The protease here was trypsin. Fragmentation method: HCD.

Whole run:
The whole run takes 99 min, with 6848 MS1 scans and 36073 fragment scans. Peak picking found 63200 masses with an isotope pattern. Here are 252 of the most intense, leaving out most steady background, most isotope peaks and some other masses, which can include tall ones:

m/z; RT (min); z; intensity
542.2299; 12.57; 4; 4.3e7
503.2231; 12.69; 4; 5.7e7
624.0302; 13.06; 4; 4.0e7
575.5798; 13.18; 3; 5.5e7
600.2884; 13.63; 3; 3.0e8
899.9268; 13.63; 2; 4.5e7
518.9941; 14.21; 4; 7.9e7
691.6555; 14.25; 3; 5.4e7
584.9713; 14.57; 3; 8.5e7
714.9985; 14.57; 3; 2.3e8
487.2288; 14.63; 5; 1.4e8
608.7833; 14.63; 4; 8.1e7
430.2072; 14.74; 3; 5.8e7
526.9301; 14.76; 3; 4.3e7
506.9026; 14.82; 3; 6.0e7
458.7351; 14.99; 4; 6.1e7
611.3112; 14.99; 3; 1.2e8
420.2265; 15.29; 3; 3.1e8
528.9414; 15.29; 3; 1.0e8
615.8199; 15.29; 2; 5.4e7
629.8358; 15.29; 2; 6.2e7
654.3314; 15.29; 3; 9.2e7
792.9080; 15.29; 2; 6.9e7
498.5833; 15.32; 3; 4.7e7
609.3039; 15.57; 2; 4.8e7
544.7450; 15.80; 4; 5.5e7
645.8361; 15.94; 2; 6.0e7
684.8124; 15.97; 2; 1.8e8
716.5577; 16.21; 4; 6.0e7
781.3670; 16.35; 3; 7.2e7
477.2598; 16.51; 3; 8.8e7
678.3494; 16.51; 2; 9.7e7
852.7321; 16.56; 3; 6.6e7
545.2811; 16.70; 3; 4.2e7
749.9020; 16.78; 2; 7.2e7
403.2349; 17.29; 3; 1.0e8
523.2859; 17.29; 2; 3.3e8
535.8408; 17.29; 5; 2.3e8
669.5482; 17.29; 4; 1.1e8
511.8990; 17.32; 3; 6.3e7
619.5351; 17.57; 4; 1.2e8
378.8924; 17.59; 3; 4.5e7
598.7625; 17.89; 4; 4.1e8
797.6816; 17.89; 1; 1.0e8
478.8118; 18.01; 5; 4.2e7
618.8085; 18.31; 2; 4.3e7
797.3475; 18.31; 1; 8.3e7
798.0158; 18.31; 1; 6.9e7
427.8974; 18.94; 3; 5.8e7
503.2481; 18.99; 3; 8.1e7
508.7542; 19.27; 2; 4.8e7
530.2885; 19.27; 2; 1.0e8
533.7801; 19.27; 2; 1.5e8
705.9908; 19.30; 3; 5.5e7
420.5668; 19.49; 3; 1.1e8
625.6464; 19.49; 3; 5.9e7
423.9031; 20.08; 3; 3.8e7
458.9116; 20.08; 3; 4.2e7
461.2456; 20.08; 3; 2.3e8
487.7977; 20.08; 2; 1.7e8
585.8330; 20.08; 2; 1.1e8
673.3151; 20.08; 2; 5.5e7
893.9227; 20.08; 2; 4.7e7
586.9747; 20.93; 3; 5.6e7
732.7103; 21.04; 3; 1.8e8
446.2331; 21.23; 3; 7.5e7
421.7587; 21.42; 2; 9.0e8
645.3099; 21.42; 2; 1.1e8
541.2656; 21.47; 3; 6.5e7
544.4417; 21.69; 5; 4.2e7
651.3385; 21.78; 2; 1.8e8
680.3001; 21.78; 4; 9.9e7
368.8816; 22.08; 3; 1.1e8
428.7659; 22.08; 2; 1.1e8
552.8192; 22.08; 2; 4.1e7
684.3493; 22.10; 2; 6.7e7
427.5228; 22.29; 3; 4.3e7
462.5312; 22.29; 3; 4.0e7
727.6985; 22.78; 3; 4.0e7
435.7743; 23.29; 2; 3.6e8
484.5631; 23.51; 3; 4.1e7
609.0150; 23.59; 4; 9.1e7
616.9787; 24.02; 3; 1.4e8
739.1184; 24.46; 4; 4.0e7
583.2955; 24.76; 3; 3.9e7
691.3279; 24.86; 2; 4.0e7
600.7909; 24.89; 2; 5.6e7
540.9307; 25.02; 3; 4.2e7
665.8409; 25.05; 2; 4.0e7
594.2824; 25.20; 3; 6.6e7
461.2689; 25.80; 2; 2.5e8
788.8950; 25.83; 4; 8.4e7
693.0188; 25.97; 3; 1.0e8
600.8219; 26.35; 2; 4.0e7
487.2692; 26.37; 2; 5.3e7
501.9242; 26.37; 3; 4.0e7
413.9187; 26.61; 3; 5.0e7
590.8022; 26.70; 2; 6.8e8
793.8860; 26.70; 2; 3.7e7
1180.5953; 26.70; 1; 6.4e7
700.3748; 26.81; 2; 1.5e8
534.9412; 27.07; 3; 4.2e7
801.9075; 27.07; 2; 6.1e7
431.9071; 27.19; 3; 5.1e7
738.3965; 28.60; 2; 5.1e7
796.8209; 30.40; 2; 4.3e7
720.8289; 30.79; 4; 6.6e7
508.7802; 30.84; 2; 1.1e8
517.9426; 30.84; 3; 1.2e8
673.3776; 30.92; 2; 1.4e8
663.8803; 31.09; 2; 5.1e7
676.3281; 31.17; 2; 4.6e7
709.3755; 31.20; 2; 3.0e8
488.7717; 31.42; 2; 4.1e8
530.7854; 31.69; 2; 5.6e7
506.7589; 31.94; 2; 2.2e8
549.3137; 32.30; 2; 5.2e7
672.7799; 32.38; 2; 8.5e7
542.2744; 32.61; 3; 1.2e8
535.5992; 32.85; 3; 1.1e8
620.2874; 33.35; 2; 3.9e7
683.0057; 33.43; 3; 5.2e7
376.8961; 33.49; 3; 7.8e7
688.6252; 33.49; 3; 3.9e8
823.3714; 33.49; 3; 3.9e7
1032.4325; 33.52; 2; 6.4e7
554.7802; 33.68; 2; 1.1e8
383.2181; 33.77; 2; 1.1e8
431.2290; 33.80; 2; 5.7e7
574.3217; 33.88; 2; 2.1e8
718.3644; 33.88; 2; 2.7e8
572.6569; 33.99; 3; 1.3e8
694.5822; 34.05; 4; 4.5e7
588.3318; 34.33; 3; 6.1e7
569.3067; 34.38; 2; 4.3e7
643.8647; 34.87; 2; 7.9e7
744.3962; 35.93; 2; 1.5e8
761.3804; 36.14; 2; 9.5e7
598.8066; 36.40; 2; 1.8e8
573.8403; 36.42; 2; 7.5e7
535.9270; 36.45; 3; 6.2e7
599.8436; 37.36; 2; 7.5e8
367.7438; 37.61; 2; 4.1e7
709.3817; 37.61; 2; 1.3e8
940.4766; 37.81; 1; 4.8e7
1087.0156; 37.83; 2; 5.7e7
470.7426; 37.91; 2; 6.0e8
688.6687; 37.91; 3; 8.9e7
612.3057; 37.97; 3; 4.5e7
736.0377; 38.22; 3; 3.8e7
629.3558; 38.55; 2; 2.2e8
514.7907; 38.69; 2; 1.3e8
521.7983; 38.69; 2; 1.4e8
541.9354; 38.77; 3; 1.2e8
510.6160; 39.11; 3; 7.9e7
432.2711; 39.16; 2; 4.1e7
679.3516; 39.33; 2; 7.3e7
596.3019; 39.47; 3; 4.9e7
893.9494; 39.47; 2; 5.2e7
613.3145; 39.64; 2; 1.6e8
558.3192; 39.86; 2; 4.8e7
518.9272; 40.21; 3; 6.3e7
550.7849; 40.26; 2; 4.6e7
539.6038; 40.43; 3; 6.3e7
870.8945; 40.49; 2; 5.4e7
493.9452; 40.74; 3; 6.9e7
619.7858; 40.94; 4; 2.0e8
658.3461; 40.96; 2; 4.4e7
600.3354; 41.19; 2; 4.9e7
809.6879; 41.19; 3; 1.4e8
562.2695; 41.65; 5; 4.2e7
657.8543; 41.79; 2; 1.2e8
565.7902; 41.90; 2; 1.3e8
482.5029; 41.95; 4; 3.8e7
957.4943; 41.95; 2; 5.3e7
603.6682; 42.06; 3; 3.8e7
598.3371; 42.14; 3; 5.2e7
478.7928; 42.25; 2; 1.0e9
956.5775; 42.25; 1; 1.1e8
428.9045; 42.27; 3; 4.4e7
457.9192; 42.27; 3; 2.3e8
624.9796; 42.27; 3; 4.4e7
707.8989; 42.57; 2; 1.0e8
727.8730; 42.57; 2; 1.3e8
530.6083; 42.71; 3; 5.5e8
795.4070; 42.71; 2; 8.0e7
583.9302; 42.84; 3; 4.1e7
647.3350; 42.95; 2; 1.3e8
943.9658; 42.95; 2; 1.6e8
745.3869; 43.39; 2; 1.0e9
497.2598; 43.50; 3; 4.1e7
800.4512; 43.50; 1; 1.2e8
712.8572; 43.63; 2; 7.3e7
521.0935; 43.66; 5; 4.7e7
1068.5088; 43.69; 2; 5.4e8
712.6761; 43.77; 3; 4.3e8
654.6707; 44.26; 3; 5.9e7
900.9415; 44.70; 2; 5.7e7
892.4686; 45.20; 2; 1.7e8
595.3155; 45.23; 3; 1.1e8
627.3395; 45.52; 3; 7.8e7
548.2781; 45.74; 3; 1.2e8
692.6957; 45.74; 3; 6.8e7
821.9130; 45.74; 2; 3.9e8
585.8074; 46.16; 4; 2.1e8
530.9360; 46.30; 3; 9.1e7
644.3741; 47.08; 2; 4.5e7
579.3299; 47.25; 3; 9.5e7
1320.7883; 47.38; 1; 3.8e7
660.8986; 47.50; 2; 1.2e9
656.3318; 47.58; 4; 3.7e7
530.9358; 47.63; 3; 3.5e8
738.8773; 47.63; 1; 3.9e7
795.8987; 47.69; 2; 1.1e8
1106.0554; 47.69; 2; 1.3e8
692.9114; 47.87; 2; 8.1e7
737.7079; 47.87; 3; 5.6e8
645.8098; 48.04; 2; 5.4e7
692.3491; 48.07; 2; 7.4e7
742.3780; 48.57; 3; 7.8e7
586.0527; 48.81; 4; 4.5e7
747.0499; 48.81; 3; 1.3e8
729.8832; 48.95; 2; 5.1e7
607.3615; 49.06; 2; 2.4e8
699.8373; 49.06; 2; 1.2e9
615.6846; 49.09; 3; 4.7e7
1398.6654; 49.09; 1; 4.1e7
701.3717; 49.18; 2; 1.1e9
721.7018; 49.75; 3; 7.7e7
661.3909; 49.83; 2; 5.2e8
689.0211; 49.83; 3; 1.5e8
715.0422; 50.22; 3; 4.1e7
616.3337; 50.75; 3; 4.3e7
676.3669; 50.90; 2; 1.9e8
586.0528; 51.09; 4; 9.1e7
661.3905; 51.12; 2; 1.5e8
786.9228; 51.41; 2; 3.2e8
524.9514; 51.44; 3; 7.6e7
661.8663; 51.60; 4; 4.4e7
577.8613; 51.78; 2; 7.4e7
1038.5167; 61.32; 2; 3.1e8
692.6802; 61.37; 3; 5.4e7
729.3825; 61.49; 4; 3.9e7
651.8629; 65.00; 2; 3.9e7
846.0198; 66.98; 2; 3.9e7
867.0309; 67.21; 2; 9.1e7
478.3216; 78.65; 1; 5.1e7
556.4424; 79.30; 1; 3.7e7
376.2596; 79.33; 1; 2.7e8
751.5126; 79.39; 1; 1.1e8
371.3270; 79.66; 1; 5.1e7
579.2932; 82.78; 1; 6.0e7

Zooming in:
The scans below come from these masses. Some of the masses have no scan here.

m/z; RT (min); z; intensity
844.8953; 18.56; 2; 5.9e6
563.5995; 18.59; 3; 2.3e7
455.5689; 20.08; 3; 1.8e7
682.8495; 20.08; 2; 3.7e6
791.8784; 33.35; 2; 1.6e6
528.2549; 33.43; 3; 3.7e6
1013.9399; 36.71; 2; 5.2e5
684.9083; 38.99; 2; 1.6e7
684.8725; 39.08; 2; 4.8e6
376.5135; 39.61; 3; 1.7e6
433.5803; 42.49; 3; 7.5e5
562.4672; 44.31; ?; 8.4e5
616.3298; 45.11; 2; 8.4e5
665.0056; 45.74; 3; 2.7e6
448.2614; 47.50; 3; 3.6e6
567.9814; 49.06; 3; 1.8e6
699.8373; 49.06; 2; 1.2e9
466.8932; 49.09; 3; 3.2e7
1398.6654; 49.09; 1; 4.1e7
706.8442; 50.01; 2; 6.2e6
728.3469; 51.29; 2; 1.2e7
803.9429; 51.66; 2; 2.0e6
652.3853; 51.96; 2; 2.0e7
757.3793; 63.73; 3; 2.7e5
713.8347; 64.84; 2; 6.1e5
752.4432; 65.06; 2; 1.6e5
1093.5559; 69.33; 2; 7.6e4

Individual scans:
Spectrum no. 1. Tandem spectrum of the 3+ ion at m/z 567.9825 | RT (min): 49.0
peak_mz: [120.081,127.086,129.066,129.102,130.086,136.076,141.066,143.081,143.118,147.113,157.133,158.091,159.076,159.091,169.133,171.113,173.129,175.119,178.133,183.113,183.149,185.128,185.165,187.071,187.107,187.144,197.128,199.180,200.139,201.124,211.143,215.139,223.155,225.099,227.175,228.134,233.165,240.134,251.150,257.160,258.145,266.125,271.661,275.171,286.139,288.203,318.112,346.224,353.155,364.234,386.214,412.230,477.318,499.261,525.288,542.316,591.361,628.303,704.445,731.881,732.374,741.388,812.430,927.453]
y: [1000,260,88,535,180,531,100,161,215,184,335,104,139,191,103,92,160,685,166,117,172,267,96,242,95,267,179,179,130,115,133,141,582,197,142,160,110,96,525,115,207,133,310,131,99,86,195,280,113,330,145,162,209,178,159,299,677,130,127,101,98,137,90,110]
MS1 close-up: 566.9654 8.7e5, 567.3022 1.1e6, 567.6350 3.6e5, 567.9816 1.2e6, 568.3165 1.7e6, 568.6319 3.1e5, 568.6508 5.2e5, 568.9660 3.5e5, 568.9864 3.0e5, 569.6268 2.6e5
Proposed peptide: HILLNIADALESHQK
Certainty: high, 99%
Peak labels: 129.102 = y1-18 | 130.086 = y1-17 | 147.113 = y1 | 223.155 = a2 | 251.150 = b2 | 257.160 = y2-18 | 258.145 = y2-17 | 275.171 = y2 | 346.224 = b3-18 | 353.155 = internal SHQ | 364.234 = b3 | 412.230 = y3 | 477.318 = b4 | 499.261 = y4 | 591.361 = b5 | 628.303 = y5 | 704.445 = b6 | 741.388 = y6 | 812.430 = y7 | 927.453 = y8

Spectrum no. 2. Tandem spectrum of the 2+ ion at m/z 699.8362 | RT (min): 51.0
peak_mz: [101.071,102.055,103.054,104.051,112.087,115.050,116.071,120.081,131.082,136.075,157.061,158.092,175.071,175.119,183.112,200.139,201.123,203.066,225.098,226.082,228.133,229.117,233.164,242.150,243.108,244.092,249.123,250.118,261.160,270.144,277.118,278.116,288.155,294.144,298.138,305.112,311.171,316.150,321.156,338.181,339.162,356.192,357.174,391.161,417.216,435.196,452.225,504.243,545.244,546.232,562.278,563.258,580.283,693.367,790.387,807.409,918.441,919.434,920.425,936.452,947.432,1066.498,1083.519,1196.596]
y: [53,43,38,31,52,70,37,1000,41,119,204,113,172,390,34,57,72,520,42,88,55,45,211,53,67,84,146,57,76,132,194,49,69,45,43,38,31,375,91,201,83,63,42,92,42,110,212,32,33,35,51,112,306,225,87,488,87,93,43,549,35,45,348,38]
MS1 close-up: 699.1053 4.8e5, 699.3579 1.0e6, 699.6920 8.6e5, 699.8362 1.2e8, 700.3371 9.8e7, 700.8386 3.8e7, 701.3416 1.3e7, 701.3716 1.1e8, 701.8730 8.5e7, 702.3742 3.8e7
Proposed peptide: SDLFENLQNYR
Certainty: high, 99%
Peak labels: 101.071 = Q immonium | 102.055 = E immonium | 112.087 = R-17 immonium | 120.081 = F immonium | 136.075 = Y immonium | 158.092 = y1-17 | 175.071 = a2 | 175.119 = y1 | 200.139 = internal NL-28 | 201.123 = internal DL-28 | 203.066 = b2 | 226.082 = internal EN-18 | 228.133 = internal NL | 229.117 = internal DL | 233.164 = internal LF-28 | 242.150 = internal LQ | 243.108 = internal QN | 244.092 = internal EN | 249.123 = internal FE-28 | 261.160 = internal LF | 277.118 = internal FE | 288.155 = a3 | 298.138 = b3-18 | 316.150 = b3 | 321.156 = y2-17 | 338.181 = y2 | 356.192 = internal NLQ | 357.174 = internal ENL | 391.161 = internal FEN | 435.196 = y3-17 | 452.225 = y3 | 504.243 = internal LFEN | 563.258 = y4-17 | 580.283 = y4 | 693.367 = y5 | 790.387 = y6-17 | 807.409 = y6 | 918.441 = y7-18 | 936.452 = y7 | 1066.498 = y8-17 | 1083.519 = y8 | 1196.596 = y9

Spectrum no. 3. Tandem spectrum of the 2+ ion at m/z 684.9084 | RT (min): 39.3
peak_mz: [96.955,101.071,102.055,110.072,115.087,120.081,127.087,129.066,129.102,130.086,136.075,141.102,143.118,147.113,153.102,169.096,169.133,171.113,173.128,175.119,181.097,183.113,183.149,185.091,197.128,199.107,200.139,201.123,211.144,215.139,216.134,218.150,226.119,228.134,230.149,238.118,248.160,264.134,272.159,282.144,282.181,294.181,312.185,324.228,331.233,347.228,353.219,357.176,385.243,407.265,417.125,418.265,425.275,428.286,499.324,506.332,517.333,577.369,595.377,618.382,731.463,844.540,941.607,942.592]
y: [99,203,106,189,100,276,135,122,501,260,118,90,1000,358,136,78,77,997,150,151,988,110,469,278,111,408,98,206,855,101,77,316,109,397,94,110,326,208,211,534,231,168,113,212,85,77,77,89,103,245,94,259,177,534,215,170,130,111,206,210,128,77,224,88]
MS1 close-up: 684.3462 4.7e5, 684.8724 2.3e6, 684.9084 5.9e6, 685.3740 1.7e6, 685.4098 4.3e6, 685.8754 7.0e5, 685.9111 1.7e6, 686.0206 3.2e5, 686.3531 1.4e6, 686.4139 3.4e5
Proposed peptide: GAPTTPLITVAVTK
Certainty: high, 99%
Peak labels: 101.071 = a2 | 129.066 = b2 | 129.102 = y1-18 | 130.086 = y1-17 | 147.113 = y1 | 226.119 = b3 | 230.149 = y2-18 | 248.160 = y2 | 347.228 = y3 | 418.265 = y4 | 499.324 = y5-18 | 517.333 = y5 | 618.382 = y6 | 731.463 = y7 | 844.540 = y8 | 941.607 = y9

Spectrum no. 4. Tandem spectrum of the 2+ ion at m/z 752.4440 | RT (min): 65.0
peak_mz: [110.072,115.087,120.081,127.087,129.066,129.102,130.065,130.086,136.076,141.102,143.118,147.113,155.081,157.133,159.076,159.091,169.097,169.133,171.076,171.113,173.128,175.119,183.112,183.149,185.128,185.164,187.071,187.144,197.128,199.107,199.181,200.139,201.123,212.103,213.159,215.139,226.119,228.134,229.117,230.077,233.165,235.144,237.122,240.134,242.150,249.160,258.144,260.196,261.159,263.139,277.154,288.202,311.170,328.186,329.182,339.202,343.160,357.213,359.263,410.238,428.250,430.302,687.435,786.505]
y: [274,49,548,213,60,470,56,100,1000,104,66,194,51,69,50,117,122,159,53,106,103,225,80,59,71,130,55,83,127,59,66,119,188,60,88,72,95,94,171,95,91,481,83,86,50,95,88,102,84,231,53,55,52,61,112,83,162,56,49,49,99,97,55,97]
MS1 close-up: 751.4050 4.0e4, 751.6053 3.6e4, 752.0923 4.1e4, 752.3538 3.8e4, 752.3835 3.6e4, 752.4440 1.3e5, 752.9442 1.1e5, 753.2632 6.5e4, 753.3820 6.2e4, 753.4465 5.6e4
Proposed peptide: VYLDNIVASVAVLK
Certainty: high, 99%
Peak labels: 129.102 = y1-18 | 130.086 = y1-17 | 136.076 = Y immonium | 147.113 = y1 | 235.144 = a2 | 240.134 = internal VAS-18 | 258.144 = internal VAS | 260.196 = y2 | 263.139 = b2 | 329.182 = internal ASVA | 343.160 = internal LDN | 357.213 = internal VASV | 359.263 = y3 | 430.302 = y4 | 687.435 = y7 | 786.505 = y8

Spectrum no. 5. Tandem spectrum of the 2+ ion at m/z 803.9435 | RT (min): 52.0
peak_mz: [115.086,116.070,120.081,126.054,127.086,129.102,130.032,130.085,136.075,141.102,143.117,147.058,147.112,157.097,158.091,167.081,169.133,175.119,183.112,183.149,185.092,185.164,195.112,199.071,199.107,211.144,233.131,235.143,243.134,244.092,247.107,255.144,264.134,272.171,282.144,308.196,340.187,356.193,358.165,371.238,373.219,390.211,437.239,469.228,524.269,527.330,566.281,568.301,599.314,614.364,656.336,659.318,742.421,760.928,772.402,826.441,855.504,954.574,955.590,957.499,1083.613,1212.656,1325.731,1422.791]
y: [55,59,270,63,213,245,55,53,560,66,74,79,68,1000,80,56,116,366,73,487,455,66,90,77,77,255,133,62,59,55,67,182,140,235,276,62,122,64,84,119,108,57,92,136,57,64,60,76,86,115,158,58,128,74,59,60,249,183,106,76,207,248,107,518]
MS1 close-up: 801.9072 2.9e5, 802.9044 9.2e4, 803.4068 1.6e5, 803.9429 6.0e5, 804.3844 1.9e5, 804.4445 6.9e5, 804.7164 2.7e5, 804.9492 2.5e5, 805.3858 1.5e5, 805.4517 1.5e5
Proposed peptide: SPPIEEVIQSGVVPR
Certainty: high, 98%
Peak labels: 157.097 = a2 | 158.091 = y1-17 | 167.081 = b2-18 | 175.119 = y1 | 183.149 = internal PI-28 | 185.092 = b2 | 195.112 = internal PP | 211.144 = internal PI | 243.134 = internal IE | 255.144 = y2-17 | 264.134 = b3-18 | 272.171 = y2 | 282.144 = b3 | 308.196 = internal PPI | 340.187 = internal PIE | 371.238 = y3 | 437.239 = internal PPIE | 469.228 = internal PIEE | 524.269 = b5 | 527.330 = y5 | 566.281 = internal PPIEE | 614.364 = y6 | 742.421 = y7 | 855.504 = y8 | 954.574 = y9 | 1083.613 = y10 | 1212.656 = y11 | 1325.731 = y12 | 1422.791 = y13

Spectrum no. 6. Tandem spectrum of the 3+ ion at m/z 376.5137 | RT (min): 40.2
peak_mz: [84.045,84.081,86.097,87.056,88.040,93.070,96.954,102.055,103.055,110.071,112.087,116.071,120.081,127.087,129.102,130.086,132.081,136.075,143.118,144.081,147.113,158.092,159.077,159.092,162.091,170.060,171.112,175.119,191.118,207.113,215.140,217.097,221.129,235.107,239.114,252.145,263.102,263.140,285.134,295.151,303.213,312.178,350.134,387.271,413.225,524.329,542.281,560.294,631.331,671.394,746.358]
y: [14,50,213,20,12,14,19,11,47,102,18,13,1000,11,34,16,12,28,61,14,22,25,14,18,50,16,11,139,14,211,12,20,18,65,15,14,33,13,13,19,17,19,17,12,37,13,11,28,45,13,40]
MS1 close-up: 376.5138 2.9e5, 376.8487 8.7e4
Proposed peptide: FSFDAFTHR
Certainty: high, 99%
Peak labels: 88.040 = D immonium | 110.071 = H immonium | 112.087 = R-17 immonium | 120.081 = F immonium | 158.092 = y1-17 | 175.119 = y1 | 217.097 = b2-18 | 235.107 = b2 | 239.114 = internal TH | 263.102 = internal FD | 295.151 = y2-17 | 312.178 = y2 | 350.134 = internal SFD | 413.225 = y3 | 542.281 = y4-18 | 560.294 = y4 | 631.331 = y5 | 746.358 = y6

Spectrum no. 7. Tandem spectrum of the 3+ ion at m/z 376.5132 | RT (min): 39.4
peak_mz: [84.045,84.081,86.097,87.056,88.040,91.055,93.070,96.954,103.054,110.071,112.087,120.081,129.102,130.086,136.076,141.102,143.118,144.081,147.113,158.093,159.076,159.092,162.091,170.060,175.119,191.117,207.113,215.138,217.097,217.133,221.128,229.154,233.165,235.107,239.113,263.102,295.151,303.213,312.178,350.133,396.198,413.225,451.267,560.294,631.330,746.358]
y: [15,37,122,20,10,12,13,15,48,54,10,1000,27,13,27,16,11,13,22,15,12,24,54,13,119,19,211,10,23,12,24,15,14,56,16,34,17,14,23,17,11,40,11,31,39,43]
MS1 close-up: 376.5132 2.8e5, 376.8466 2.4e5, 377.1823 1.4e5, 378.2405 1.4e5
Same precursor as scan 6. Shared peaks include that scan's b2, y1, y2, y3, y4, y5 and y6.
Proposed peptide: FSFDAFTHR
Certainty: high, 99%
Peak labels: 88.040 = D immonium | 110.071 = H immonium | 112.087 = R-17 immonium | 120.081 = F immonium | 158.093 = y1-17 | 175.119 = y1 | 217.097 = b2-18 | 235.107 = b2 | 239.113 = internal TH | 263.102 = internal FD | 295.151 = y2-17 | 312.178 = y2 | 350.133 = internal SFD | 396.198 = y3-17 | 413.225 = y3 | 560.294 = y4 | 631.330 = y5 | 746.358 = y6

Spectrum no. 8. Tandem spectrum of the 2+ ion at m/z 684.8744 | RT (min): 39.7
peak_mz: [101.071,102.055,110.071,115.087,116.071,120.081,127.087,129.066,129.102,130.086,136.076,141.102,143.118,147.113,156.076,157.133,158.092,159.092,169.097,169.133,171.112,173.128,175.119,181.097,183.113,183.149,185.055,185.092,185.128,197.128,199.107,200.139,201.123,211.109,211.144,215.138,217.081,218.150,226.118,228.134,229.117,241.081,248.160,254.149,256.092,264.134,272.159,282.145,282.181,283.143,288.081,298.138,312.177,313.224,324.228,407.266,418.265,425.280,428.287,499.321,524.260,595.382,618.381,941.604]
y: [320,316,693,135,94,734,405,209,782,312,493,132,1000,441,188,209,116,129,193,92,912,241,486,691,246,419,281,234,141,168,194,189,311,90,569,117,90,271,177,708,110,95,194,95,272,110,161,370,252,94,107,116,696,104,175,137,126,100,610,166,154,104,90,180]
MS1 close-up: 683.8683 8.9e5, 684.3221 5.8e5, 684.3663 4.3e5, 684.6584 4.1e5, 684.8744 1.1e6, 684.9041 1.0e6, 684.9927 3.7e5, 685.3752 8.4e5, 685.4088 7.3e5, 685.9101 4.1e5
Proposed peptide: VAGIDGDEIAPLAK
Certainty: fairly high, 85%
Other candidates: other (very low, 15%)
Peak labels: 102.055 = E immonium | 129.102 = y1-18 | 130.086 = y1-17 | 143.118 = a2 | 147.113 = y1 | 171.112 = b2 | 200.139 = a3 | 201.123 = y2-17 | 218.150 = y2 | 228.134 = b3 | 282.181 = internal IAP | 288.081 = internal DGD | 313.224 = y3-18 | 428.287 = y4 | 499.321 = y5 | 595.382 = y6-17

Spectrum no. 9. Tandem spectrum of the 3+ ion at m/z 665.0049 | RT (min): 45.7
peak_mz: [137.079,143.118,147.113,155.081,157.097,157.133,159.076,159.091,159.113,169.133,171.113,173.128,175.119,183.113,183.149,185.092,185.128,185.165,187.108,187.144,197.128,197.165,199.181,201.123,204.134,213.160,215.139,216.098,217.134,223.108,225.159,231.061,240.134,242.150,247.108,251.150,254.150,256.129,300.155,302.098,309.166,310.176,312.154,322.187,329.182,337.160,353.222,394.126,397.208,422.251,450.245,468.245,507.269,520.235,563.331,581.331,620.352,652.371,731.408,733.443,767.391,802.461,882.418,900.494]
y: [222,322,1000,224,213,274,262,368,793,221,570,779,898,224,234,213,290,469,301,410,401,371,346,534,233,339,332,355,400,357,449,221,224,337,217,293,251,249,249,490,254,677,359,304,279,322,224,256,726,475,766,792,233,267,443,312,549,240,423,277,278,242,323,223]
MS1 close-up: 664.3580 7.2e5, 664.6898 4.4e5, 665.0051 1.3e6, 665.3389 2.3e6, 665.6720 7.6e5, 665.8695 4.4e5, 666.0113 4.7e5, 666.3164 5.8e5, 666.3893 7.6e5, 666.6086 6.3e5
Proposed peptide: LGAAHLGLSQYDDAIASYK
Certainty: high, 99%
Peak labels: 143.118 = a2 | 147.113 = y1 | 171.113 = b2 | 242.150 = b3 | 300.155 = internal DAI | 302.098 = internal DDA | 310.176 = y2 | 322.187 = internal AHL | 329.182 = internal LSQ | 337.160 = internal GAAH | 394.126 = internal YDD | 397.208 = y3 | 422.251 = a5 | 450.245 = b5 | 468.245 = y4 | 563.331 = b6 | 581.331 = y5 | 620.352 = b7 | 652.371 = y6 | 767.391 = y7 | 802.461 = b9-18 | 882.418 = y8

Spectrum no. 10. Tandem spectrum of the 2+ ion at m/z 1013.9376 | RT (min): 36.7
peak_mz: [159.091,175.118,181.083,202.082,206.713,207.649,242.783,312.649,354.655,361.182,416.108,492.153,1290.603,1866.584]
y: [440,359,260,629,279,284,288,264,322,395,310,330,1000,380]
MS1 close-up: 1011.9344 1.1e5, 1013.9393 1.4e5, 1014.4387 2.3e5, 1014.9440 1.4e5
Proposed peptide: SNFDSWPSGSATTAGAEEGR
Certainty: low, 60%
Other candidates: other (low, 40%)
Peak labels: 159.091 = W immonium | 175.118 = y1 | 202.082 = b2 | 361.182 = y3 | 1290.603 = y14

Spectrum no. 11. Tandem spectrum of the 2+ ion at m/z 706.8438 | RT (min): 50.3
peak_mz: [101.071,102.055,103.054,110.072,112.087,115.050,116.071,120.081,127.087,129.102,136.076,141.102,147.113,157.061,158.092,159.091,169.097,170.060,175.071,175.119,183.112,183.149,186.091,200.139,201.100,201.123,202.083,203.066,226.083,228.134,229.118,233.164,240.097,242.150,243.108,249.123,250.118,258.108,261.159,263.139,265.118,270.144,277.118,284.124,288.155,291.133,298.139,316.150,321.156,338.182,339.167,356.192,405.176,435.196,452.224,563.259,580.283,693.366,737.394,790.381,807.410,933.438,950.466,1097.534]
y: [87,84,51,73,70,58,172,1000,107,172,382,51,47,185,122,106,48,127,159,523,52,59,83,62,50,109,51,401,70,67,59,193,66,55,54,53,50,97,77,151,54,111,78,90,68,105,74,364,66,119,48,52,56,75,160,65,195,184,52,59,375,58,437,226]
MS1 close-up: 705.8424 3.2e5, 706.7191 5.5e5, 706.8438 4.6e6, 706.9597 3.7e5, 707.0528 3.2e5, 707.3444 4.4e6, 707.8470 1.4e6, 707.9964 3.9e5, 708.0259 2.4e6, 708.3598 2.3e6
Relative to scan 2, this peptide measures about 14.02 Da heavier. Shared peaks include scan 2's b2, b3, y1, y2, y3, y4, y5 and y6. Shifted by that mass: that scan's y7 to 950.466, y8 to 1097.534.
Proposed peptide: SDLFE(me)NLQNYR
Certainty: fairly high, 90%
Peak labels: 101.071 = Q immonium | 112.087 = R-17 immonium | 120.081 = F immonium | 136.076 = Y immonium | 158.092 = y1-17 | 175.071 = a2 | 175.119 = y1 | 200.139 = internal NL-28 | 201.123 = internal DL-28 | 203.066 = b2 | 228.134 = internal NL | 229.118 = internal DL | 233.164 = internal LF-28 | 240.097 = internal E(me)N-18 | 242.150 = internal LQ | 243.108 = internal QN | 258.108 = internal E(me)N | 261.159 = internal LF | 263.139 = internal FE(me)-28 | 288.155 = a3 | 291.133 = internal FE(me) | 298.139 = b3-18 | 316.150 = b3 | 321.156 = y2-17 | 338.182 = y2 | 356.192 = internal NLQ | 405.176 = internal FE(me)N | 435.196 = y3-17 | 452.224 = y3 | 563.259 = y4-17 | 580.283 = y4 | 693.366 = y5 | 790.381 = y6-17 | 807.410 = y6 | 933.438 = y7-17 | 950.466 = y7 | 1097.534 = y8

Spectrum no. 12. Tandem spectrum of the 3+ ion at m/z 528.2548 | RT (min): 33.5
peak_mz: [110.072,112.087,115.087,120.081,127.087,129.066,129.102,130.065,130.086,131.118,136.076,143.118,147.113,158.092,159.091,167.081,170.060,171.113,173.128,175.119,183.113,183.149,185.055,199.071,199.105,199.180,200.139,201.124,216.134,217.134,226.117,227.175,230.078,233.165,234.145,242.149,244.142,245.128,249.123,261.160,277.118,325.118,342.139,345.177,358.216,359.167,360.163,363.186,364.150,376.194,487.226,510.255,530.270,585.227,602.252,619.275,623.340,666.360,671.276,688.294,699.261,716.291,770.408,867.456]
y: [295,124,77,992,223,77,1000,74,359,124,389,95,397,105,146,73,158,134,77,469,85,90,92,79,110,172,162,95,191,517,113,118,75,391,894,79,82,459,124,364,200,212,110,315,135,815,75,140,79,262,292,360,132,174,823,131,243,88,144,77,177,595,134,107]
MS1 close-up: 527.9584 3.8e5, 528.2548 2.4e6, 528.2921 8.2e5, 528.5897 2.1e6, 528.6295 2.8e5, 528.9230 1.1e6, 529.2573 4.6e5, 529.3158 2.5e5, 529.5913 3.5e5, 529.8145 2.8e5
Proposed peptide: RSDQDNPFIFESK
Certainty: high, 99%
Peak labels: 112.087 = R-17 immonium | 120.081 = F immonium | 129.102 = y1-18 | 130.086 = y1-17 | 147.113 = y1 | 216.134 = y2-18 | 217.134 = internal PF-28 | 230.078 = internal DN | 233.165 = internal FI-28 | 234.145 = y2 | 244.142 = b2 | 245.128 = internal PF | 249.123 = internal FE-28 | 261.160 = internal FI | 277.118 = internal FE | 342.139 = b3-17 | 345.177 = y3-18 | 359.167 = b3 | 363.186 = y3 | 364.150 = internal FES | 487.226 = b4 | 510.255 = y4 | 585.227 = b5-17 | 602.252 = b5 | 623.340 = y5 | 716.291 = b6 | 770.408 = y6 | 867.456 = y7

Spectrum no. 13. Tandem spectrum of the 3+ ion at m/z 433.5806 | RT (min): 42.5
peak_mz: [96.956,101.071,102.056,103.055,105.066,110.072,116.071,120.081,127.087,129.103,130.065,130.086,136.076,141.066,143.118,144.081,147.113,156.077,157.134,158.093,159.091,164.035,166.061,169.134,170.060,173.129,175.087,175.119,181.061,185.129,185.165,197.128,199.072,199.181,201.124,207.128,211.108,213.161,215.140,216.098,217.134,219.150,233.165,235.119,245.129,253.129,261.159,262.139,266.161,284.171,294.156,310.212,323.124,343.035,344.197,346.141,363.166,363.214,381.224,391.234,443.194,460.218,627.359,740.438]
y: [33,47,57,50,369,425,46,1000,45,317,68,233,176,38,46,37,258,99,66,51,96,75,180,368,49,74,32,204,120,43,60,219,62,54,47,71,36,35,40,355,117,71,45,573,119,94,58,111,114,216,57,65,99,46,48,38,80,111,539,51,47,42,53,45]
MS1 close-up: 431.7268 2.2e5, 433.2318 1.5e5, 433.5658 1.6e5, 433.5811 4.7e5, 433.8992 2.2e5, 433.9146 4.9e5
Proposed peptide: SQFPVLFVPHK
Certainty: high, 99%
Peak labels: 101.071 = Q immonium | 110.072 = H immonium | 120.081 = F immonium | 129.103 = y1-18 | 130.086 = y1-17 | 147.113 = y1 | 199.072 = b2-17 | 216.098 = b2 | 266.161 = y2-18 | 284.171 = y2 | 310.212 = internal PVL | 344.197 = internal FPV | 346.141 = b3-17 | 363.166 = b3 | 363.214 = y3-18 | 381.224 = y3 | 443.194 = b4-17 | 460.218 = b4 | 627.359 = y5 | 740.438 = y6

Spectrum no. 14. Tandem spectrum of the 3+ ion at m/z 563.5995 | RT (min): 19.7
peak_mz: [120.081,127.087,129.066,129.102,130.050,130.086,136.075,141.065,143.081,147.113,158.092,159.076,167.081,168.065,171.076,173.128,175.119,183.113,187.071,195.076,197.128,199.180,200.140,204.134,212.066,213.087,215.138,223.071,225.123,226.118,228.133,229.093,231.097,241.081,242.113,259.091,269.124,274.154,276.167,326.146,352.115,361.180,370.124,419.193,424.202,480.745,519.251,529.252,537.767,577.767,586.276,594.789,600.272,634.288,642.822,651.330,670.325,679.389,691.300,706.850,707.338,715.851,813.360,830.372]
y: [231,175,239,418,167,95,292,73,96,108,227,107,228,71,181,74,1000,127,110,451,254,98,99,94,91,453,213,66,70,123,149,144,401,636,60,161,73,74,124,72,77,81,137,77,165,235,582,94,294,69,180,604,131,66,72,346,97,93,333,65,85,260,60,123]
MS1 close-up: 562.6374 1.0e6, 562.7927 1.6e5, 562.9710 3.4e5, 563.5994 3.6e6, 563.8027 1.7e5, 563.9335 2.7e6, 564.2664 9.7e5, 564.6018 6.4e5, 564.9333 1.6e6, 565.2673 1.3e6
Proposed peptide: EEELNNLRGDGTGER
Certainty: high, 99%
Peak labels: 141.065 = internal GT-18 | 158.092 = y1-17 | 159.076 = internal GT | 175.119 = y1 | 187.071 = internal GE | 200.140 = internal LN-28 | 228.133 = internal LN | 229.093 = internal NN | 231.097 = a2 | 241.081 = b2-18 | 259.091 = b2 | 361.180 = y3 | 370.124 = b3-18 | 424.202 = y8^2 | 480.745 = y9^2 | 519.251 = y5 | 529.252 = y10-17^2 | 537.767 = y10^2 | 586.276 = y11-17^2 | 594.789 = y11^2 | 642.822 = y12-17^2 | 651.330 = y12^2 | 691.300 = y7 | 706.850 = y13-18^2 | 707.338 = y13-17^2 | 715.851 = y13^2 | 830.372 = y8-17

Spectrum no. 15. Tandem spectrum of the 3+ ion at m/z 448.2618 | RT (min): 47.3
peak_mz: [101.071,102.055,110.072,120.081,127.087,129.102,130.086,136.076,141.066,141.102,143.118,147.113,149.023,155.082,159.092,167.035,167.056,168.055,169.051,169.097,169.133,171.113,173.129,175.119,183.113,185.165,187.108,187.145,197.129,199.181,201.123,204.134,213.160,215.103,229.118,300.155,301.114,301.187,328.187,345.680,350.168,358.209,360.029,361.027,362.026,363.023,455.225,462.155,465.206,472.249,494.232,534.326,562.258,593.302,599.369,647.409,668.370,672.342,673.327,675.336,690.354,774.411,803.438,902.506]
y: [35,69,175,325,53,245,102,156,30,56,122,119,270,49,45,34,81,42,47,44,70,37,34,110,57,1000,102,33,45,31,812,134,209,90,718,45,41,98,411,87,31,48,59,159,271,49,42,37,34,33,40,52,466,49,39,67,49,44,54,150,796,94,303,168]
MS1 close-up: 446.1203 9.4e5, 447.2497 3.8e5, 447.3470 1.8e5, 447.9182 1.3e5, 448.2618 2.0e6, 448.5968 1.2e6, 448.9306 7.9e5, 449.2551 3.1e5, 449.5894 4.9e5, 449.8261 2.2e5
Proposed peptide: unidentified

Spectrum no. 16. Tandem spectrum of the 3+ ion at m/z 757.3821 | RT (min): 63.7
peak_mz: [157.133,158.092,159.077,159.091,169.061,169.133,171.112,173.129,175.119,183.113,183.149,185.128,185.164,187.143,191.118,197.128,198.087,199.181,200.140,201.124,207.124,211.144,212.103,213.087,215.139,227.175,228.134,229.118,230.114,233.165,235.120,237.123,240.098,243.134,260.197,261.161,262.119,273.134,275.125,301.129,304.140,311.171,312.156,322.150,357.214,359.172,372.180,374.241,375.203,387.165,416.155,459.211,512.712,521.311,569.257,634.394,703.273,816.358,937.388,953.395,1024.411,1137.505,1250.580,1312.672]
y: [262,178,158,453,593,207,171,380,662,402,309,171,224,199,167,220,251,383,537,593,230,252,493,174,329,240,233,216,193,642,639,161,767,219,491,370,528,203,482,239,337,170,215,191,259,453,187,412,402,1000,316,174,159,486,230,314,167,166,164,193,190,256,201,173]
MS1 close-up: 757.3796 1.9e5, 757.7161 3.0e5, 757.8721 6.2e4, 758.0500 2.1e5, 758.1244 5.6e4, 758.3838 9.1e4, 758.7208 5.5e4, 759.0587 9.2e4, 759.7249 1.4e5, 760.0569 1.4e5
Proposed peptide: AN(-nh3)AFLSPHHYDSEAILFNIK
Certainty: low, 40%
Other candidates: other (low, 60%)
Peak labels: 169.061 = b2 | 212.103 = a3 | 240.098 = b3 | 260.197 = y2 | 261.161 = y4^2 | 304.140 = internal SPH-18 | 322.150 = internal SPH | 357.214 = y3-17 | 359.172 = a4 | 372.180 = internal PHH | 374.241 = y3 | 375.203 = internal LFN | 387.165 = b4 | 416.155 = internal HYD | 459.211 = internal SPHH | 521.311 = y4 | 634.394 = y5 | 1312.672 = y11

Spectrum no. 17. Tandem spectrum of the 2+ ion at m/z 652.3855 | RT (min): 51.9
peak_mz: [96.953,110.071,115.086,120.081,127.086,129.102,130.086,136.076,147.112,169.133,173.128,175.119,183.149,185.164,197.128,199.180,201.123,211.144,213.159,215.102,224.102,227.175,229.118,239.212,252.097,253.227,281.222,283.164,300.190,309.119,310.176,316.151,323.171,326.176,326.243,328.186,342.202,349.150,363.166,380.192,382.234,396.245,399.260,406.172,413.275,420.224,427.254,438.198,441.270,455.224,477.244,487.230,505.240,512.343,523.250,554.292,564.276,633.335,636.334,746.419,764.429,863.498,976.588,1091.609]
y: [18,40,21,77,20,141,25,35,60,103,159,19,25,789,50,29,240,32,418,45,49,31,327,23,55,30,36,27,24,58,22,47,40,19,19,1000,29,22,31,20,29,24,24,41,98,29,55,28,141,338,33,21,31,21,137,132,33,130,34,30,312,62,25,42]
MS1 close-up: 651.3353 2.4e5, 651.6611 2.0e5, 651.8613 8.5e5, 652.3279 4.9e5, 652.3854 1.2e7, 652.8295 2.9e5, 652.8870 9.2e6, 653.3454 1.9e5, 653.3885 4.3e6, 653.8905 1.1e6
Proposed peptide: LVDLVIPVN(-nh3)GPGK
Certainty: low, 60%
Other candidates: other (low, 40%)
Peak labels: 129.102 = y1-18 | 130.086 = y1-17 | 147.112 = y1 | 169.133 = internal PV-28 | 183.149 = internal IP-28 | 185.164 = a2 | 197.128 = internal PV | 201.123 = internal DL-28 | 211.144 = internal IP | 213.159 = b2 | 215.102 = internal VD | 229.118 = internal DL | 252.097 = internal N(-nh3)GP | 300.190 = a3 | 309.119 = internal N(-nh3)GPG | 310.176 = b3-18 | 326.176 = y7^2 | 326.243 = internal LVI | 328.186 = b3 | 413.275 = a4 | 427.254 = internal VDLV | 438.198 = y5-17 | 441.270 = b4 | 455.224 = y5 | 505.240 = internal PVN(-nh3)GPG | 554.292 = y6 | 764.429 = y8 | 863.498 = y9 | 976.588 = y10 | 1091.609 = y11

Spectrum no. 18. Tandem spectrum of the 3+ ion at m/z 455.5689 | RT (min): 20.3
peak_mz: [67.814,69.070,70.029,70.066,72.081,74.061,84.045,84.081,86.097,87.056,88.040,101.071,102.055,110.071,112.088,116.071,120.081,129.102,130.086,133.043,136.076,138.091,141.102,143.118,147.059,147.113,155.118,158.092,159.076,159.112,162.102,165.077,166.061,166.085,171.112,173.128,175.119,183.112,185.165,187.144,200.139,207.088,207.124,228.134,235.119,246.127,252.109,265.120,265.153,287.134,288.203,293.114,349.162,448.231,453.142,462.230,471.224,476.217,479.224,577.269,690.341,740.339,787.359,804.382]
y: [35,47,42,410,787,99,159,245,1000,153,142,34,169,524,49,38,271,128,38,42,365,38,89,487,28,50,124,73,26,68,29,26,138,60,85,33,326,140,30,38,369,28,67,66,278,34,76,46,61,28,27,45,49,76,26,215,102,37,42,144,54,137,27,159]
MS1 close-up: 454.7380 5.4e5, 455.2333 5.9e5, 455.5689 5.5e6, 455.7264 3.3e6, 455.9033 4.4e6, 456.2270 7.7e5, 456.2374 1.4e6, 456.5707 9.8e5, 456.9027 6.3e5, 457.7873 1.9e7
Proposed peptide: NLVPHNIDGTER
Certainty: high, 99%
Peak labels: 70.066 = P immonium | 72.081 = V immonium | 74.061 = T immonium | 84.045 = E-18 immonium | 86.097 = L/I immonium | 87.056 = a1 | 88.040 = D immonium | 102.055 = E immonium | 110.071 = H immonium | 112.088 = R-17 immonium | 158.092 = y1-17 | 159.076 = internal GT | 175.119 = y1 | 200.139 = a2 | 207.124 = internal PH-28 | 228.134 = b2 | 235.119 = internal PH | 252.109 = internal HN | 287.134 = y2-17 | 349.162 = internal PHN | 448.231 = internal VPHN | 462.230 = y4 | 471.224 = y8^2 | 577.269 = internal PHNID | 690.341 = y6 | 787.359 = y7-17 | 804.382 = y7

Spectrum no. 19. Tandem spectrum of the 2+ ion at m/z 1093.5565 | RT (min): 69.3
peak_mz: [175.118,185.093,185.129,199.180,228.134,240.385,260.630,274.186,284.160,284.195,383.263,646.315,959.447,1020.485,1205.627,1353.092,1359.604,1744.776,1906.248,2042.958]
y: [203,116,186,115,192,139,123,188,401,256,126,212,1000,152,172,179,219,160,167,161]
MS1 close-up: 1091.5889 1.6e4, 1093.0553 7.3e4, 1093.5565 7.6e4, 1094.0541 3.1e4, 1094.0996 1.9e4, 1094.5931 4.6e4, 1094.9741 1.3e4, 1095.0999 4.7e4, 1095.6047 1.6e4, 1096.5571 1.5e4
Proposed peptide: STLLNLLAGDLDPSEGEGEVR at M+1
Certainty: fairly high, 90%
Peak labels: 175.118 = y1 | 185.093 = internal PS | 185.129 = internal LA | 228.134 = internal LN | 274.186 = y2 | 284.160 = b3-18 | 646.315 = y6 | 959.447 = y9 | 1359.604 = y13

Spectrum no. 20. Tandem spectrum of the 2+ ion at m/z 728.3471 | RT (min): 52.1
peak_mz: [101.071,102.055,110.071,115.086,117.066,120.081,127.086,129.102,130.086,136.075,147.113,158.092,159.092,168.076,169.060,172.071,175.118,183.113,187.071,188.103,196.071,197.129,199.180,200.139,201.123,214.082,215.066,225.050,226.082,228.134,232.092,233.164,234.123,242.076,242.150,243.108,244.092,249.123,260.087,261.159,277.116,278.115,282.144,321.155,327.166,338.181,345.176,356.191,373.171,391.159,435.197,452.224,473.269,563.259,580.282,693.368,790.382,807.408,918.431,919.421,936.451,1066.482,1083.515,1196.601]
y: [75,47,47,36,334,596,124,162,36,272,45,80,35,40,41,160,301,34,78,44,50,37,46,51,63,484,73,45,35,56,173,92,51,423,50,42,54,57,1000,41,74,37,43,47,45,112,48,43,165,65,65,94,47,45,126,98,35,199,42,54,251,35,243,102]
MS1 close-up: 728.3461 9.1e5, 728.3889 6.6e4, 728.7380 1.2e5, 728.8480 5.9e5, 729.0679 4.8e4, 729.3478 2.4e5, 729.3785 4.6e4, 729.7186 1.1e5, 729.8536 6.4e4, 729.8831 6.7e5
Relative to scan 2, the neutral mass is about 57.02 Da heavier. Shared peaks include scan 2's y2, y3, y4, y5, y6, y7, y8 and y9. Moved by the same mass: scan 2's b2 to 260.087, b3 to 373.171.
Proposed peptide: (cam)-SDLFENLQNYR
Certainty: medium, 70%
Other candidates: SD(cam)LFENLQNYR (very low, 5%); other (very low, 25%)
The fragments leave the site open.
Peak labels (first sequence): 101.071 = Q immonium | 102.055 = E immonium | 117.066 = a1 | 120.081 = F immonium | 136.075 = Y immonium | 158.092 = y1-17 | 175.118 = y1 | 200.139 = internal NL-28 | 226.082 = internal EN-18 | 228.134 = internal NL | 232.092 = a2 | 233.164 = internal LF-28 | 242.076 = b2-18 | 242.150 = internal LQ | 243.108 = internal QN | 244.092 = internal EN | 249.123 = internal FE-28 | 260.087 = b2 | 261.159 = internal LF | 277.116 = internal FE | 278.115 = internal NY | 321.155 = y2-17 | 338.181 = y2 | 345.176 = a3 | 356.191 = internal NLQ | 373.171 = b3 | 391.159 = internal FEN | 435.197 = y3-17 | 452.224 = y3 | 563.259 = y4-17 | 580.282 = y4 | 693.368 = y5 | 790.382 = y6-17 | 807.408 = y6 | 918.431 = y7-18 | 919.421 = y7-17 | 936.451 = y7 | 1083.515 = y8 | 1196.601 = y9

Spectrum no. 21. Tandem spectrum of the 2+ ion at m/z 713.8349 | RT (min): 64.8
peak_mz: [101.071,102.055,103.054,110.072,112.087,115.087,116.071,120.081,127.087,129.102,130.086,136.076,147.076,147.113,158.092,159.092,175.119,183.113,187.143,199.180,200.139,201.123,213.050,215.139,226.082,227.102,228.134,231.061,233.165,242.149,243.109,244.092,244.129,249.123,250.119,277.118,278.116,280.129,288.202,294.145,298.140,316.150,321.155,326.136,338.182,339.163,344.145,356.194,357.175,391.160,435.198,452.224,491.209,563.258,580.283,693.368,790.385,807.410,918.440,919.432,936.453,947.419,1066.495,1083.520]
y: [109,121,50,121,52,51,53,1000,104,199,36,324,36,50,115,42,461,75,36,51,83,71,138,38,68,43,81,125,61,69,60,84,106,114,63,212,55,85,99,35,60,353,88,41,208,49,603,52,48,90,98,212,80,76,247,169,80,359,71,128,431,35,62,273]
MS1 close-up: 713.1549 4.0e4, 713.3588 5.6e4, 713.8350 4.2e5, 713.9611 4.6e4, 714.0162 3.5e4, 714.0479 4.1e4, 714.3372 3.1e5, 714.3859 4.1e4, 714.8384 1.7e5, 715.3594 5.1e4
Compared with scan 2, this peptide measures about 28.00 Da heavier. Recurring here: that scan's y1, y2, y3, y4, y5, y6, y7 and y8. Moved by the same mass: scan 2's b2 to 231.061, b3 to 344.145.
Proposed peptide: (fo)-SDLFENLQNYR
Certainty: fairly high, 85%
Other candidates: other (very low, 15%)
Peak labels: 101.071 = Q immonium | 102.055 = E immonium | 112.087 = R-17 immonium | 120.081 = F immonium | 136.076 = Y immonium | 158.092 = y1-17 | 175.119 = y1 | 200.139 = internal NL-28 | 213.050 = b2-18 | 226.082 = internal EN-18 | 228.134 = internal NL | 231.061 = b2 | 242.149 = internal LQ | 243.109 = internal QN | 244.092 = internal EN | 249.123 = internal FE-28 | 277.118 = internal FE | 316.150 = a3 | 321.155 = y2-17 | 326.136 = b3-18 | 338.182 = y2 | 339.163 = internal ENL-18 | 344.145 = b3 | 356.194 = internal NLQ | 357.175 = internal ENL | 391.160 = internal FEN | 435.198 = y3-17 | 452.224 = y3 | 491.209 = b4 | 563.258 = y4-17 | 580.283 = y4 | 693.368 = y5 | 790.385 = y6-17 | 807.410 = y6 | 918.440 = y7-18 | 919.432 = y7-17 | 936.453 = y7 | 1066.495 = y8-17 | 1083.520 = y8

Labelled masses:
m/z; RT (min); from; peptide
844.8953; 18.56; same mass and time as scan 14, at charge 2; EEELNNLRGDGTGER
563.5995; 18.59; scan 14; EEELNNLRGDGTGER
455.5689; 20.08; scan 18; NLVPHNIDGTER
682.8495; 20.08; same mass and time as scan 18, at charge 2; NLVPHNIDGTER
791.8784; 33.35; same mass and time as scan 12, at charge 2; RSDQDNPFIFESK
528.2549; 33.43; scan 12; RSDQDNPFIFESK
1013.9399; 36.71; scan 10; SNFDSWPSGSATTAGAEEGR (uncertain)
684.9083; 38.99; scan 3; GAPTTPLITVAVTK
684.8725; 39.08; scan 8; VAGIDGDEIAPLAK
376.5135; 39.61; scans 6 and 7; FSFDAFTHR
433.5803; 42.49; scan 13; SQFPVLFVPHK
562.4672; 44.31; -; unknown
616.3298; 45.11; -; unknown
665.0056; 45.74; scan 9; LGAAHLGLSQYDDAIASYK
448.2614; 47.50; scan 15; unknown
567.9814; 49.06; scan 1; HILLNIADALESHQK
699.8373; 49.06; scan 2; SDLFENLQNYR
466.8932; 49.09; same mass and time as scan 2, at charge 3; SDLFENLQNYR
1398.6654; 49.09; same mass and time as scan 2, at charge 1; SDLFENLQNYR
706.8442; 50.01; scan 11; SDLFE(me)NLQNYR
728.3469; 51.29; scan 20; (cam)-SDLFENLQNYR (uncertain)
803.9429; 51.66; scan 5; SPPIEEVIQSGVVPR
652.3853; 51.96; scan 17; LVDLVIPVN(-nh3)GPGK (uncertain)
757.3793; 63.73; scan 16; AN(-nh3)AFLSPHHYDSEAILFNIK (only a guess)
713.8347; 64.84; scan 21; (fo)-SDLFENLQNYR
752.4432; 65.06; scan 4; VYLDNIVASVAVLK
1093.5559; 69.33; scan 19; STLLNLLAGDLDPSEGEGEVR at M+1